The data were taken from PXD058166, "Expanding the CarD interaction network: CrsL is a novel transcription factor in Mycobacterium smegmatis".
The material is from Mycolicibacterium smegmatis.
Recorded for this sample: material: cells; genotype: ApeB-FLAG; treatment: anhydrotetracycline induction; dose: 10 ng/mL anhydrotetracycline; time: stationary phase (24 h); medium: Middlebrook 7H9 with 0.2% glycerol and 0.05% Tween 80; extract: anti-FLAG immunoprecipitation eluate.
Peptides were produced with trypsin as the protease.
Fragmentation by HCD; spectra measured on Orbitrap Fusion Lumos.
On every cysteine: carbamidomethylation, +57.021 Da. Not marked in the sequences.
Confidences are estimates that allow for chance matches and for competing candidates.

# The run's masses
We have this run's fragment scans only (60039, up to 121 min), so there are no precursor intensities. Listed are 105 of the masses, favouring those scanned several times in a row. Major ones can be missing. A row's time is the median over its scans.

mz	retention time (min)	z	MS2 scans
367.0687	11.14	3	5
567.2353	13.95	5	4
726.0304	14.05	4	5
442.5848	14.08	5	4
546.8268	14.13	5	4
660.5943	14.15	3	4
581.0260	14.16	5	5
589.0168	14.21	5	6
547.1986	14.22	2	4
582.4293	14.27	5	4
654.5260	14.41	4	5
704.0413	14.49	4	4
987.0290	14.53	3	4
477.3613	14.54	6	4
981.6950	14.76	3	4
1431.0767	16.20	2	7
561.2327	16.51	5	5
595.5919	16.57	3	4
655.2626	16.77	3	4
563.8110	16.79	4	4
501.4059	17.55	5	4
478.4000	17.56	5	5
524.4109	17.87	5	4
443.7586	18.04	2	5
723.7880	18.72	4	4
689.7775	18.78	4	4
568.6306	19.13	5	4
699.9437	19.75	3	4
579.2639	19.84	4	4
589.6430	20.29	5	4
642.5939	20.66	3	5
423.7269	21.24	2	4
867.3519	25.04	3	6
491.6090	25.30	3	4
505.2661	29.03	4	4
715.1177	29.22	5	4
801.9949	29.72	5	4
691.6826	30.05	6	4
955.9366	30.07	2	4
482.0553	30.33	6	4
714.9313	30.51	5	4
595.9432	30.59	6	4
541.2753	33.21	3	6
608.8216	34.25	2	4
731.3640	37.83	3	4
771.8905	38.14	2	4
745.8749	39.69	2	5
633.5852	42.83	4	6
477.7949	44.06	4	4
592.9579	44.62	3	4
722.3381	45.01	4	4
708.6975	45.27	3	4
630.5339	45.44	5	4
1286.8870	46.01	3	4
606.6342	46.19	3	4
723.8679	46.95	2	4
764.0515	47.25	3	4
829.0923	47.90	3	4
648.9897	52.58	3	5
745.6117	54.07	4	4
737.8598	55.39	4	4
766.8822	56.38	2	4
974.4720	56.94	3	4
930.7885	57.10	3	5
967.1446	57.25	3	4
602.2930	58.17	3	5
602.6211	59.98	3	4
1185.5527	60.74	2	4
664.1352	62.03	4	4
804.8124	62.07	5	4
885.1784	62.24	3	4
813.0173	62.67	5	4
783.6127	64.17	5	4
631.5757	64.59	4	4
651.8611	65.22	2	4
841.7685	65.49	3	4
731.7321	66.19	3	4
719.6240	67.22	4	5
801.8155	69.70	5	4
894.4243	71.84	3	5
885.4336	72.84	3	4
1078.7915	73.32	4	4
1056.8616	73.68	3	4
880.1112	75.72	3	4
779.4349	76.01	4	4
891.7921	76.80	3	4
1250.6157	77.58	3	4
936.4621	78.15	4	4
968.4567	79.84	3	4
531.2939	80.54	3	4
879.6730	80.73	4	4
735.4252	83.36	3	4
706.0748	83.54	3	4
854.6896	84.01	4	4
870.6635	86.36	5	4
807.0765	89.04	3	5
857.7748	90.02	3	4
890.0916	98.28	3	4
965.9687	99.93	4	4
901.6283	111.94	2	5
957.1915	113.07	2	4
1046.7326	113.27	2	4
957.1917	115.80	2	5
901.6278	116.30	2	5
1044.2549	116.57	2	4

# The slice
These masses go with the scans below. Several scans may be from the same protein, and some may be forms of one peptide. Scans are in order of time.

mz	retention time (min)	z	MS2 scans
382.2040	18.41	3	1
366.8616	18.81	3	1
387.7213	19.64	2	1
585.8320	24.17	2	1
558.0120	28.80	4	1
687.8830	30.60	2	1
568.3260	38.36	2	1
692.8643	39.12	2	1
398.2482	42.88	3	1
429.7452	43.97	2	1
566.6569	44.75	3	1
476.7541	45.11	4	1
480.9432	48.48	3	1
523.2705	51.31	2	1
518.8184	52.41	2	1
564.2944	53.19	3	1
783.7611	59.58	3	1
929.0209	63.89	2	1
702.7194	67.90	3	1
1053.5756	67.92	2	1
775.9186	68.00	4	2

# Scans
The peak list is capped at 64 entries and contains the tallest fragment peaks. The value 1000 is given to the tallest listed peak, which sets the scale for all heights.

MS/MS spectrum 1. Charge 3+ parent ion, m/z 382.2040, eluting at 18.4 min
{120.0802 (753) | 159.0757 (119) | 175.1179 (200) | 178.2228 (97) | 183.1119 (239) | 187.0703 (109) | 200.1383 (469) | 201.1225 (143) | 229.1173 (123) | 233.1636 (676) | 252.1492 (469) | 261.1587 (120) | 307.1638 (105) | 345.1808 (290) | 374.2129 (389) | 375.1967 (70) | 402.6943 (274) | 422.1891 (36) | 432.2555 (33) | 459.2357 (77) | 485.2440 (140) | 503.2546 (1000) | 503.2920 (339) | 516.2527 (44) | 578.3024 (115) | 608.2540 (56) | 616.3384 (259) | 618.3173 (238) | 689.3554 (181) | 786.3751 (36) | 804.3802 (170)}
What each peak is: 432.26 y3 +REK | 503.29 y4 +A | 252.15 y4++ | 618.32 y5 +D | 689.36 y6 +A | 345.18 y6++ | 804.38 y7 +D | 402.69 y7++ | 459.24 y8++ +L | 786.38 y7-H2O | 200.14 a2
First choice: NLLDADAREK (confidence 99%)

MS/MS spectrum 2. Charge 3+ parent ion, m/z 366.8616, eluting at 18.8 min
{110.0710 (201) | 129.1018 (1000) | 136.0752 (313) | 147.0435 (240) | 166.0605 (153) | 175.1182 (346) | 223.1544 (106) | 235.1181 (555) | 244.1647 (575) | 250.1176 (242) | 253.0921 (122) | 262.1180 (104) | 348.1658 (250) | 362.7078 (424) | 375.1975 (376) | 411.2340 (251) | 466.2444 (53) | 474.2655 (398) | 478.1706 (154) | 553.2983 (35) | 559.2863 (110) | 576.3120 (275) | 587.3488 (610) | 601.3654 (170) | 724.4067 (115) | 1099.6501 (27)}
What each peak is: 175.12 y1 +R | 375.20 y3 +AE | 474.27 y4 +V | 587.35 y5 +L | 724.41 y6 +H | 362.71 y6++ | 411.23 y7++ +P | 250.12 a2 | 235.12 int(PH) | 110.07 H immonium | 136.08 Y immonium
First choice: NYPHLVAER (confidence 99%)

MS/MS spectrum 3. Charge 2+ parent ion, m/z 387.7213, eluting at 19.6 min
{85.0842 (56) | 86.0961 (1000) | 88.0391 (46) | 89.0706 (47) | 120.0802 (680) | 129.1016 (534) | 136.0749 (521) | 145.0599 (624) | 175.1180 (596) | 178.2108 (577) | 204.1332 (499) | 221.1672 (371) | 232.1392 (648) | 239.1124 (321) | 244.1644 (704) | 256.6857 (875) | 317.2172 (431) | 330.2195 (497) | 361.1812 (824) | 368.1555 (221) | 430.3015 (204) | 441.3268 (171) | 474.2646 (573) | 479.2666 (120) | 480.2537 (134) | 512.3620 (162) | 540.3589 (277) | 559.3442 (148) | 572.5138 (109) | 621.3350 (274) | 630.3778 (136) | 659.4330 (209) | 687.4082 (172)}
What each peak is: 204.13 y2 +GK | 317.22 y3 +L | 430.30 y4 +L | 559.34 y5 +E | 630.38 y6 +A | 687.41 y7 +G | 145.06 b2 +SG | 129.10 y1-H2O | 86.10 L/I immonium
First choice: SGAELLGK (confidence 99%)
Probable second peptide in the scan: RKALAFIEGR/3 at m/z 387.57, with 175.12 y1 | 232.14 y2 | 361.18 y3 | 474.26 y4 | 540.36 b5 | 621.34 y5

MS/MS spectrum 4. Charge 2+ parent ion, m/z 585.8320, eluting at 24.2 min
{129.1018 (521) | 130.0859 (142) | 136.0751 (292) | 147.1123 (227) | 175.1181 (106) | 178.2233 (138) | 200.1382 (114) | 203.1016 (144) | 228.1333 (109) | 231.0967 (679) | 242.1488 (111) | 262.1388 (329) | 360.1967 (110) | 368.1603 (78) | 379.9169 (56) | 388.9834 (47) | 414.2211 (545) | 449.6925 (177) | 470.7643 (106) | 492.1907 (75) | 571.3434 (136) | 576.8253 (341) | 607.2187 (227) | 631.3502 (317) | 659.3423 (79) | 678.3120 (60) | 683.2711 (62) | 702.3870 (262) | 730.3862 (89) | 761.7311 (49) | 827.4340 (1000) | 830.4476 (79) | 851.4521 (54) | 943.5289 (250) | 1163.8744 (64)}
What each peak is: 175.12 y1 +R | 360.20 y4 +GGA | 631.35 y7 +GTI | 702.39 y8 +A | 830.45 y9 +Q | 943.53 y10 +L | 228.13 b2 +QV | 851.45 b9-NH3 | 200.14 a2 | 576.83 precursor-H2O++
First choice: QVLQAGTIGGAR (confidence 99%)

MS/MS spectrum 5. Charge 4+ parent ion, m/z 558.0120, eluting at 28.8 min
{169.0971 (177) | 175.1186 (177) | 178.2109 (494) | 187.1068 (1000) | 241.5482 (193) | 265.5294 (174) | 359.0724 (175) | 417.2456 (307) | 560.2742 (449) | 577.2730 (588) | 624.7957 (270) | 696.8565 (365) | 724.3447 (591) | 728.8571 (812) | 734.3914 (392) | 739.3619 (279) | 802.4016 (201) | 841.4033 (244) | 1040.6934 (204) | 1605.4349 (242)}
What each peak is: 175.12 y1 +R | 417.25 y3 +LE | 577.27 y4 +C | 724.34 y5 +F | 560.27 b10++ | 624.80 b11++ +E
First choice: LHTHIAETTDEEQFCLER (confidence 90%)

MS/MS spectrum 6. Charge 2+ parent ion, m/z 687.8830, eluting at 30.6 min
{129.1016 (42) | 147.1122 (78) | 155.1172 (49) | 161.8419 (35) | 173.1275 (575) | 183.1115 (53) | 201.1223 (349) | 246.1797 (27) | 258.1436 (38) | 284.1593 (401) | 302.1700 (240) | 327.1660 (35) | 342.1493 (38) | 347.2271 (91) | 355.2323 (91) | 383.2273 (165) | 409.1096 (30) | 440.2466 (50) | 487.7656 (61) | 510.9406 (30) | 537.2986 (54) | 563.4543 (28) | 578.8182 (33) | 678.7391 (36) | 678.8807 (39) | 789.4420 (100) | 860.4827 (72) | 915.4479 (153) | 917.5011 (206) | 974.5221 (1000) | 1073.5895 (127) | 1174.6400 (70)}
What each peak is: 147.11 y1 +K | 246.18 y2 +V | 347.23 y3 +T | 789.44 y7 | 860.48 y8 +A | 917.50 y9 +G | 974.52 y10 +G | 487.77 y10++ | 1073.59 y11 +V | 537.30 y11++ | 1174.64 y12 +T | 201.12 b2 +SL | 302.17 b3 +T | 915.45 b10 | 129.10 y1-H2O | 578.82 y12-H2O++ | 183.11 b2-H2O | 284.16 b3-H2O | 383.23 b4-H2O | 440.25 b5-H2O | 173.13 a2 | 678.88 precursor-H2O++ | 258.14 int(TVG)
First choice: SLTVGGANNTLTVK (confidence 99%)

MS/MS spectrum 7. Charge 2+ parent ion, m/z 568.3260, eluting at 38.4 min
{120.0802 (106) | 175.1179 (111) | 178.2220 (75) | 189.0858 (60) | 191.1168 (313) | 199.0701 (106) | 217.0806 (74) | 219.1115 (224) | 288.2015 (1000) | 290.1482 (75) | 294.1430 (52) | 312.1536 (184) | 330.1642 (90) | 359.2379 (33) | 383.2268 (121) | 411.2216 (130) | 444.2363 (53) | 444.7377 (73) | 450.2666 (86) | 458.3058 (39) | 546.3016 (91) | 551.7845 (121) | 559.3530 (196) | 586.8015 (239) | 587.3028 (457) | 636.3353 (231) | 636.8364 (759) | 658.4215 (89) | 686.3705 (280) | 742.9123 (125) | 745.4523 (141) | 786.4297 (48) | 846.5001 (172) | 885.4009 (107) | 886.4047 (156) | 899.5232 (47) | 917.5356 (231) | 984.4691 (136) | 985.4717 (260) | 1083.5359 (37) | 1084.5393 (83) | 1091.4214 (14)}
What each peak is: 175.12 y1 +R | 359.24 y3 +LA | 458.31 y4 +V | 559.35 y5 +T | 658.42 y6 +V | 745.45 y7 +S | 846.50 y8 +T | 917.54 y9 +A | 219.11 b2 +AF | 290.15 b3 +A | 899.52 y9-H2O | 450.27 y9-H2O++ | 191.12 a2 | 120.08 F immonium
First choice: AFATSVTVLAR (confidence 99%)

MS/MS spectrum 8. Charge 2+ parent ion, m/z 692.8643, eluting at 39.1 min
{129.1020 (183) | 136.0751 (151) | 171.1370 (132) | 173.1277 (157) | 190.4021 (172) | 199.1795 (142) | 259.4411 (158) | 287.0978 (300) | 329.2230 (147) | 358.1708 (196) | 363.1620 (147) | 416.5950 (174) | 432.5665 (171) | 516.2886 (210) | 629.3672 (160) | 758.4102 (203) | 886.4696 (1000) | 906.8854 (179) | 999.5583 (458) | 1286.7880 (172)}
What each peak is: 516.29 y5 | 629.37 y6 +I | 758.41 y7 +E | 886.47 y9 +GA | 999.56 y10 +L | 287.10 b4
First choice: GGGDVLGAEIAAAQR (confidence 90%)

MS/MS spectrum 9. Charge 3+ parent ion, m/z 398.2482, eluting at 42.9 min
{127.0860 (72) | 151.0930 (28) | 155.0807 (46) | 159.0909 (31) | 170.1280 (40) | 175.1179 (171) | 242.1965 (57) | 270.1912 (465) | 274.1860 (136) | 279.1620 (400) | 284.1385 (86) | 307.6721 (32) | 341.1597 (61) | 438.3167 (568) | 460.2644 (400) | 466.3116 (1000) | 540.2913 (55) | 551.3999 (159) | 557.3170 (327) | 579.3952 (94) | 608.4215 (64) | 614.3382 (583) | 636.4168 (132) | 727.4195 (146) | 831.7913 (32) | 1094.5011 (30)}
What each peak is: 175.12 y1 +R | 274.19 y2 +V | 460.26 y3 +W | 557.32 y4 +P | 279.16 y4++ | 614.34 y5 +G | 307.67 y5++ | 727.42 y6 +L | 270.19 b2 +RL | 466.31 b4 +PV | 579.40 b5 +L | 636.42 b6 +G | 540.29 y4-NH3 | 127.09 b2-NH3++ | 242.20 a2 | 438.32 a4 | 551.40 a5 | 608.42 a6 | 155.08 int(GP) | 284.14 int(PW) | 341.16 int(GPW) | 159.09 W immonium
First choice: RLPVLGPWVR (confidence 99%)

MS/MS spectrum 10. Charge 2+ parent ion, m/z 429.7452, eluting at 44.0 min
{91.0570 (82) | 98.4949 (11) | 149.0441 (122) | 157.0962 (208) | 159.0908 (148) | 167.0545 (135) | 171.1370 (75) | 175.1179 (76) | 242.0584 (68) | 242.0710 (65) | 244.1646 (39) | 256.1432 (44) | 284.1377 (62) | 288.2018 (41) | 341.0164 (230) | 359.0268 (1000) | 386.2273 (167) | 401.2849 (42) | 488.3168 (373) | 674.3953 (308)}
What each peak is: 175.12 y1 +R | 288.20 y2 +L | 401.28 y3 +L | 488.32 y4 +S | 674.40 y5 +W | 386.23 y6++ +P | 157.10 a2 | 256.14 int(PW-CO) | 284.14 int(PW) | 159.09 W immonium
First choice: SPWSLLR (confidence 98%)

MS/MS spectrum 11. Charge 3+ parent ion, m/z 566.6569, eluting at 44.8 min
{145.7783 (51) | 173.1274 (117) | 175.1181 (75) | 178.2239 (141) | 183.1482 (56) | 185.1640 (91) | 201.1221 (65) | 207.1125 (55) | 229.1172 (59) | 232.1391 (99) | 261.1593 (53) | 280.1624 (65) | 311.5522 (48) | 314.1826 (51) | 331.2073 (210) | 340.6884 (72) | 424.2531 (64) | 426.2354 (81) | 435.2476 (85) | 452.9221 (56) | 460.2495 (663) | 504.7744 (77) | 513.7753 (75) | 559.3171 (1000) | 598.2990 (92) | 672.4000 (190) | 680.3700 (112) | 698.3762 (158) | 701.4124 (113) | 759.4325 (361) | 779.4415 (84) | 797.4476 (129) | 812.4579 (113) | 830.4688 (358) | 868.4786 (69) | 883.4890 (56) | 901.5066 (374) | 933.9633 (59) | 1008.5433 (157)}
What each peak is: 175.12 y1 +R | 232.14 y2 +G | 331.21 y3 +V | 460.25 y4 +E | 559.32 y5 +V | 280.16 y5++ | 672.40 y6 +L | 759.43 y7 +S | 830.47 y8 +A | 901.51 y9 +A | 698.38 b6 | 797.45 b7 +V | 868.48 b8 +A | 513.78 b10++ +AS | 314.18 y3-NH3 | 812.46 y8-H2O | 883.49 y9-H2O | 424.25 b4-H2O | 680.37 b6-H2O | 340.69 b6-H2O++ | 779.44 b7-H2O | 426.24 b8-NH3++ | 1008.54 b10-H2O | 504.77 b10-H2O++ | 173.13 int(SL-CO) | 201.12 int(SL) | 229.12 int(VE)
First choice: EKALQQVAASLVEVGR (confidence 99%)

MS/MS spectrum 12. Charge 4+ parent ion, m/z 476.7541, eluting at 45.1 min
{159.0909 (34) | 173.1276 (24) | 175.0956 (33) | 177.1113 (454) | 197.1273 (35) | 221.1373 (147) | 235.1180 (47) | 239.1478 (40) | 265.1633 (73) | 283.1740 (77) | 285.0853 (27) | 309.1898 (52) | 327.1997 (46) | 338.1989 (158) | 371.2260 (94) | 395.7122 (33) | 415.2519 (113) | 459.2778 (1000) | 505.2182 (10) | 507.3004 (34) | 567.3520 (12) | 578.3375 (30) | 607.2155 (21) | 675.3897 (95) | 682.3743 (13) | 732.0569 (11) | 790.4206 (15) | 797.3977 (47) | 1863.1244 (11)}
What each peak is: 507.30 y4 | 578.34 y5 +A | 675.39 y6 +P | 338.20 y6++ | 790.42 y7 +D | 395.71 y7++ | 567.35 b5-H2O | 682.37 b6-H2O | 797.40 b7-H2O | 159.09 W immonium
First choice: EITKIDDLWDPAFKGR (confidence 90%)

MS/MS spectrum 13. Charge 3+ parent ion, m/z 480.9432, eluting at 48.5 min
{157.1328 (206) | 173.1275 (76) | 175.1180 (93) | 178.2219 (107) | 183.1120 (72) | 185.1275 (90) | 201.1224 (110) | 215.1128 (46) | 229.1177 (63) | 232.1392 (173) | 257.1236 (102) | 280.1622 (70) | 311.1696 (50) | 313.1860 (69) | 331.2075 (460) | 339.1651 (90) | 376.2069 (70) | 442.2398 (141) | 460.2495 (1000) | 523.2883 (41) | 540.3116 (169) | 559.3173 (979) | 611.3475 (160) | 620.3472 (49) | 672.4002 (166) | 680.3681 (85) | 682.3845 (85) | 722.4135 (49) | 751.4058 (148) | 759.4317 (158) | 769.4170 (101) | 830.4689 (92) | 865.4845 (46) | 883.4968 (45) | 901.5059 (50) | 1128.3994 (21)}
Relative to scan 11, the neutral mass is about 257.14 Da lighter. Recurring here: scan 11's y3, y4, y5, y5++, y6, y7, y8 and y9. Moved by the same mass: that scan's b7 to 540.31 (b5 here), b8 to 611.35 (b6 here).
What each peak is: 175.12 y1 +R | 232.14 y2 +G | 331.21 y3 +V | 460.25 y4 +E | 559.32 y5 +V | 280.16 y5++ | 672.40 y6 +L | 759.43 y7 +S | 830.47 y8 +A | 901.51 y9 +A | 185.13 b2 +AL | 313.19 b3 +Q | 540.31 b5 +QV | 611.35 b6 +A | 682.38 b7 +A | 769.42 b8 +S | 215.11 y2-NH3 | 442.24 y4-H2O | 883.50 y9-H2O | 523.29 b5-NH3 | 751.41 b8-H2O | 157.13 a2 | 173.13 int(SL-CO) | 183.11 int(SL-H2O) | 201.12 int(SL) | 229.12 int(VE) | 257.12 int(QQ)
First choice: ALQQVAASLVEVGR (confidence 99%)

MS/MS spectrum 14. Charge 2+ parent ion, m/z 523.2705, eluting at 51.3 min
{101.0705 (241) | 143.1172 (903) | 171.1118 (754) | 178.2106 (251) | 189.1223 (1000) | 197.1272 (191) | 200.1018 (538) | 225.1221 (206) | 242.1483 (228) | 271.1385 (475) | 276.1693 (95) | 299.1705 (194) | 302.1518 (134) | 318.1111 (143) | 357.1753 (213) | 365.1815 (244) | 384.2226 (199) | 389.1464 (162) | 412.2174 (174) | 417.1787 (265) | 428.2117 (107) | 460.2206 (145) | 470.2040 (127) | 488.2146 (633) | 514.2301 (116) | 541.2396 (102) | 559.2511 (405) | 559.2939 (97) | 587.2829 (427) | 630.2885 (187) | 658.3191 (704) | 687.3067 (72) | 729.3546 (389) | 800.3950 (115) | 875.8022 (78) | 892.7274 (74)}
What each peak is: 189.12 y2 +LG | 171.11 b2 +AV | 242.15 b3 +A | 357.18 b4 +D | 488.21 b5 +M | 587.28 b6 +V | 658.32 b7 +A | 729.35 b8 +A | 299.17 y3-H2O | 470.20 b5-H2O | 143.12 a2 | 460.22 a5 | 200.10 int(AQ) | 271.14 int(AAQ) | 302.15 int(MVA) | 318.11 int(ADM) | 384.22 int(AAQL) | 417.18 int(VADM) | 101.07 Q immonium
First choice: AVADMVAAQLG (confidence 99%)

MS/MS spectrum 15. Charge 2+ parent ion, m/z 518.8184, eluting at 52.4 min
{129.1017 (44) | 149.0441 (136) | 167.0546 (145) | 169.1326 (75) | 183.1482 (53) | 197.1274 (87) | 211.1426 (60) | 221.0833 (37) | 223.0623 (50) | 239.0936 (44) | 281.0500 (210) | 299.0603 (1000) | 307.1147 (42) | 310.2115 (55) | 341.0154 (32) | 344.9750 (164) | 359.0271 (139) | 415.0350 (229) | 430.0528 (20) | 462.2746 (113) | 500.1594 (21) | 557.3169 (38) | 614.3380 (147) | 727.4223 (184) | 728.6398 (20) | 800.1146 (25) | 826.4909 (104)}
Against scan 9, the neutral mass is about 156.10 Da lighter. The peaks in common include scan 9's y4, y5 and y6. Shifted by that mass: that scan's b4 to 310.21 (b3 here).
What each peak is: 557.32 y4 | 614.34 y5 +G | 727.42 y6 +L | 826.49 y7 +V | 462.27 y8++ +P | 211.14 b2 +LP | 310.21 b3 +V | 183.15 a2
First choice: LPVLGPWVR (confidence 99%)

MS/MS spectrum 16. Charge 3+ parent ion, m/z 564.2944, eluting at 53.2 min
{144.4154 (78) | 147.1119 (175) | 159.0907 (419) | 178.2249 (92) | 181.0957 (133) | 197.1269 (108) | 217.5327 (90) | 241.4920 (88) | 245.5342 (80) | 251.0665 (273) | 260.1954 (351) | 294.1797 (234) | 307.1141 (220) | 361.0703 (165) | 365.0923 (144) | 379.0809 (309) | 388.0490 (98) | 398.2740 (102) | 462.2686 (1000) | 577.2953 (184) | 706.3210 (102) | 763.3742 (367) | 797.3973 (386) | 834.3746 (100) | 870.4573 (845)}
Relative to scan 12, this peptide measures about 213.13 Da lighter. Shifted by that mass: scan 12's y4 to 294.18 (y2 here), y6 to 462.27 (y4 here), y7 to 577.30 (y5 here).
What each peak is: 147.11 y1 +K | 294.18 y2 +F | 462.27 y4 +PA | 577.30 y5 +D | 763.37 y6 +W | 797.40 b7-H2O | 159.09 W immonium
First choice: EITKIDDLWDPAFK (confidence 90%)

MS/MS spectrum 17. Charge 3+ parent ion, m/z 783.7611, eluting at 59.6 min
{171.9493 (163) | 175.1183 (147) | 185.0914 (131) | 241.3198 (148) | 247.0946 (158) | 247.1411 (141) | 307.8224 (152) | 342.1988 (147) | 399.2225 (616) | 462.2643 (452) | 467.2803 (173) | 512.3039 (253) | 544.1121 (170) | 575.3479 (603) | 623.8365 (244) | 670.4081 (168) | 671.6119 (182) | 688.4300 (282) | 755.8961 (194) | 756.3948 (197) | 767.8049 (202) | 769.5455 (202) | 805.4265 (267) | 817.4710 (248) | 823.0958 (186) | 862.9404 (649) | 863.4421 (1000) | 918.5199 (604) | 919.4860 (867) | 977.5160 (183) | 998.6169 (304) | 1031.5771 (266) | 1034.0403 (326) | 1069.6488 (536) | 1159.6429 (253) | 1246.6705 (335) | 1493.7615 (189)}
What each peak is: 1031.58 y9 | 1159.64 y11 +GA | 1246.67 y12 +S | 623.84 y12++ | 755.90 y14++ +TY | 805.43 y15++ +V | 862.94 y16++ +D | 919.49 y17++ +I | 399.22 b4 | 512.30 b5 +L | 1493.76 y14-NH3 | 342.20 int(LDL) | 756.39 y14++ M+1 | 863.44 y16++ M+1
First choice: LGLDLIDVTYSGATTAQVLRDK (confidence 90%)

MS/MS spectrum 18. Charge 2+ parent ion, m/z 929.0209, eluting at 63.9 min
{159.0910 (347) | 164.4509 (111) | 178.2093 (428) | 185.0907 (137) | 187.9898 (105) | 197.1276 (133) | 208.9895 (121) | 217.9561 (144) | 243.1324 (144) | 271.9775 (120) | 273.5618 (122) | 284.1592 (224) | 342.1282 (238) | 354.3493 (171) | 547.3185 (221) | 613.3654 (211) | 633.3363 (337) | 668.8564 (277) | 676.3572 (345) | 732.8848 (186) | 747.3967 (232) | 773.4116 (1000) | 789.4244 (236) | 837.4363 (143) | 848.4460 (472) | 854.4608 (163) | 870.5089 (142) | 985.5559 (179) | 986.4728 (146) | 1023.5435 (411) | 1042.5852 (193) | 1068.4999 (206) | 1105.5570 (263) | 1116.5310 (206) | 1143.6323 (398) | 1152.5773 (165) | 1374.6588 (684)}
What each peak is: 676.36 y7 | 773.41 y8 +P | 1042.59 y11 +GLV | 1143.63 y12 +T | 985.56 b10 | 185.09 b2-H2O | 284.16 b3-H2O | 854.46 b9-H2O
First choice: TTVIDAITGLVPATGSVNK (confidence 90%)
Probable second peptide in the scan: LTELRPPTDLEAQLFENGWKPGDAWTAETTLGR/4 at m/z 928.97, with 547.32 y5 | 613.37 b5 | 747.40 y7 | 848.45 y8 | 1023.54 b9 | 1105.56 y10 | 1374.66 y13

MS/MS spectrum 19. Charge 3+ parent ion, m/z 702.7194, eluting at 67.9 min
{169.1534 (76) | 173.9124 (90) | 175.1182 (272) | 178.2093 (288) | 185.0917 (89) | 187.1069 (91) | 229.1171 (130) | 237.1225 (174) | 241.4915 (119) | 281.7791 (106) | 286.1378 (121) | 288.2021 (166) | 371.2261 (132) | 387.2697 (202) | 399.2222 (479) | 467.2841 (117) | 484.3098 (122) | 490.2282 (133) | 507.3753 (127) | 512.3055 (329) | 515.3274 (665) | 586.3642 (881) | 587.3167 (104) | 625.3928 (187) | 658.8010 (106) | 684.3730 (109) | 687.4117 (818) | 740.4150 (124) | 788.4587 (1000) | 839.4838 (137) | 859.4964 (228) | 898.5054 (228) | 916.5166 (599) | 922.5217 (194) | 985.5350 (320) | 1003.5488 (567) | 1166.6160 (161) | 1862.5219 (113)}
Relative to scan 17, this peptide measures about 243.13 Da lighter. Shared peaks include scan 17's b4 and b5. Moved by the same mass: scan 17's y9 to 788.46 (y7 here), y11 to 916.52 (y9 here), y12 to 1003.55 (y10 here).
What each peak is: 175.12 y1 +R | 288.20 y2 +L | 387.27 y3 +V | 515.33 y4 +Q | 586.36 y5 +A | 687.41 y6 +T | 788.46 y7 +T | 859.50 y8 +A | 916.52 y9 +G | 1003.55 y10 +S | 1166.62 y11 +Y | 399.22 b4 | 512.31 b5 +L | 625.39 b6 +I | 740.42 b7 +D | 839.48 b8 +V | 898.51 y9-H2O | 985.54 y10-H2O | 922.52 b9-H2O | 371.23 a4 | 484.31 a5 | 229.12 int(LD) | 286.14 int(GLD)
First choice: LGLDLIDVTYSGATTAQVLR (confidence 99%)

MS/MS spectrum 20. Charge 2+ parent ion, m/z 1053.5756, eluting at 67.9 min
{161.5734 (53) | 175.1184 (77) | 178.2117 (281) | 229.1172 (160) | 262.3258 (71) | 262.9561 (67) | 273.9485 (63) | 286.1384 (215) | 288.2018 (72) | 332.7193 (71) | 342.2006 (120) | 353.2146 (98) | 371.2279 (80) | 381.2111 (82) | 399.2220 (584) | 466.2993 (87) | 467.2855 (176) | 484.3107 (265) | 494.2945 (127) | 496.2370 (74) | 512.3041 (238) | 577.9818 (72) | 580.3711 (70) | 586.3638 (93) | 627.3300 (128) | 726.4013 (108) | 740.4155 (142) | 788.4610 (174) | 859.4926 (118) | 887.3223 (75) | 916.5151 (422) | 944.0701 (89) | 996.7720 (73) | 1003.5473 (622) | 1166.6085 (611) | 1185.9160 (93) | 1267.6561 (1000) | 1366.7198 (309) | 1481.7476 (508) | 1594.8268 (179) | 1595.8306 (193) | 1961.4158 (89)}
The same neutral mass as scan 19, at another charge and at about the same time. Shared peaks include that scan's y1, y2, y5, y7, y8, y9, y10 and y11.
What each peak is: 175.12 y1 +R | 288.20 y2 +L | 586.36 y5 +AQV | 788.46 y7 +TT | 859.49 y8 +A | 916.52 y9 +G | 1003.55 y10 +S | 1166.61 y11 +Y | 1267.66 y12 +T | 1366.72 y13 +V | 1481.75 y14 +D | 1594.83 y15 +I | 399.22 b4 | 512.30 b5 +L | 740.42 b7 +ID | 381.21 b4-H2O | 494.29 b5-H2O | 371.23 a4 | 484.31 a5 | 229.12 int(LD) | 286.14 int(GLD) | 342.20 int(LDL) | 1595.83 y15 M+1
First choice: LGLDLIDVTYSGATTAQVLR (confidence 98%)

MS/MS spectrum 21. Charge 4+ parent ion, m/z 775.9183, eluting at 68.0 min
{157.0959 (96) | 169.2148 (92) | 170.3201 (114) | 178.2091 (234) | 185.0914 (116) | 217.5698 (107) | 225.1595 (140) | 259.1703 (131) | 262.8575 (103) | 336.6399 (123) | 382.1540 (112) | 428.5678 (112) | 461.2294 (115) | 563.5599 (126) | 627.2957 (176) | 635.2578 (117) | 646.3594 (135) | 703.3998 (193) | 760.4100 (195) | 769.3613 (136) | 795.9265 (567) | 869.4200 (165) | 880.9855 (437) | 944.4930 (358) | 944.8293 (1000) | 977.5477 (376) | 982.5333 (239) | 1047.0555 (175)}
What each peak is: 977.55 y10 | 646.36 y13++ +ADK | 760.41 y15++ +DL | 795.93 y16++ +A | 880.99 y18++ +GL | 944.49 y28+++ | 157.10 b2 +GV | 627.30 int(PSIEEA) | 944.83 y28+++ M+1
First choice: GVLPSIEEALETTGLADLADKPAGVLAHGQK (confidence 60%)

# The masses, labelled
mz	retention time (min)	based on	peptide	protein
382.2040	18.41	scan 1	NLLDADAREK	Conserved hypothetical hydrolase (I7FED7)
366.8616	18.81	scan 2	NYPHLVAER	Conserved hypothetical hydrolase (I7FED7)
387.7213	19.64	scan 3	SGAELLGK	ABC transporter ATP-binding protein (A0QWL0)
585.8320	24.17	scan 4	QVLQAGTIGGAR	Hydroxydechloroatrazine ethylaminohydrolase (A0QRZ9)
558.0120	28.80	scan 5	LHTHIAETTDEEQFCLER	Hydroxydechloroatrazine ethylaminohydrolase (A0QRZ9)
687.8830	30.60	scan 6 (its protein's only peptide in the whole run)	SLTVGGANNTLTVK	Conserved threonine rich protein (I7FG29) (rests on one peptide)
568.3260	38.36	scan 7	AFATSVTVLAR	ABC transporter ATP-binding protein (A0QWL0)
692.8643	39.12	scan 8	GGGDVLGAEIAAAQR	Hydroxydechloroatrazine ethylaminohydrolase (A0QRZ9)
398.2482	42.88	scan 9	RLPVLGPWVR	Conserved hypothetical hydrolase (I7FED7)
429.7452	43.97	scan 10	SPWSLLR	ABC transporter ATP-binding protein (A0QWL0)
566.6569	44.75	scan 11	EKALQQVAASLVEVGR	Conserved hypothetical hydrolase (I7FED7)
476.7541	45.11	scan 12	EITKIDDLWDPAFKGR	ABC transporter solute-binding protein (I7GAV7)
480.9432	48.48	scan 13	ALQQVAASLVEVGR	Conserved hypothetical hydrolase (I7FED7)
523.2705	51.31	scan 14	AVADMVAAQLG	Conserved hypothetical hydrolase (I7FED7)
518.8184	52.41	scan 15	LPVLGPWVR	Conserved hypothetical hydrolase (I7FED7)
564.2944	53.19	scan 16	EITKIDDLWDPAFK	ABC transporter solute-binding protein (I7GAV7)
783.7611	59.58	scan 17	LGLDLIDVTYSGATTAQVLRDK	Conserved hypothetical hydrolase (I7FED7)
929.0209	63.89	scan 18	TTVIDAITGLVPATGSVNK	ABC transporter ATP-binding protein (A0QWL0)
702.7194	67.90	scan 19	LGLDLIDVTYSGATTAQVLR	Conserved hypothetical hydrolase (I7FED7)
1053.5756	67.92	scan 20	LGLDLIDVTYSGATTAQVLR	Conserved hypothetical hydrolase (I7FED7)
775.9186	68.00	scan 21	GVLPSIEEALETTGLADLADKPAGVLAHGQK (uncertain)	ABC transporter ATP-binding protein (A0QWL0), if the peptide is right

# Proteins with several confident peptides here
- Scans 1, 2, 9, 11, 13, 14, 15, 17, 19 and 20: 9 peptides of Conserved hypothetical hydrolase (MSMEI_0778, I7FED7). These scans cover residues 38-68, 112-145 and 247-257 of its 257 residues.
- Scans 3, 7, 10 and 18: 4 peptides of ABC transporter ATP-binding protein (MSMEG_2979, A0QWL0). These scans cover residues 64-90, 128-134 and 226-236 of its 270 residues. Scan 21 may belong here too.
- Scans 4, 5 and 8: 3 peptides of Hydroxydechloroatrazine ethylaminohydrolase (MSMEG_1297, A0QRZ9). These scans cover residues 130-144, 228-245 and 353-364 of its 452 residues.
- Scans 12 and 16: 2 peptides of ABC transporter solute-binding protein (MSMEI_3196, I7GAV7). These scans cover residues 191-206 of its 397 residues.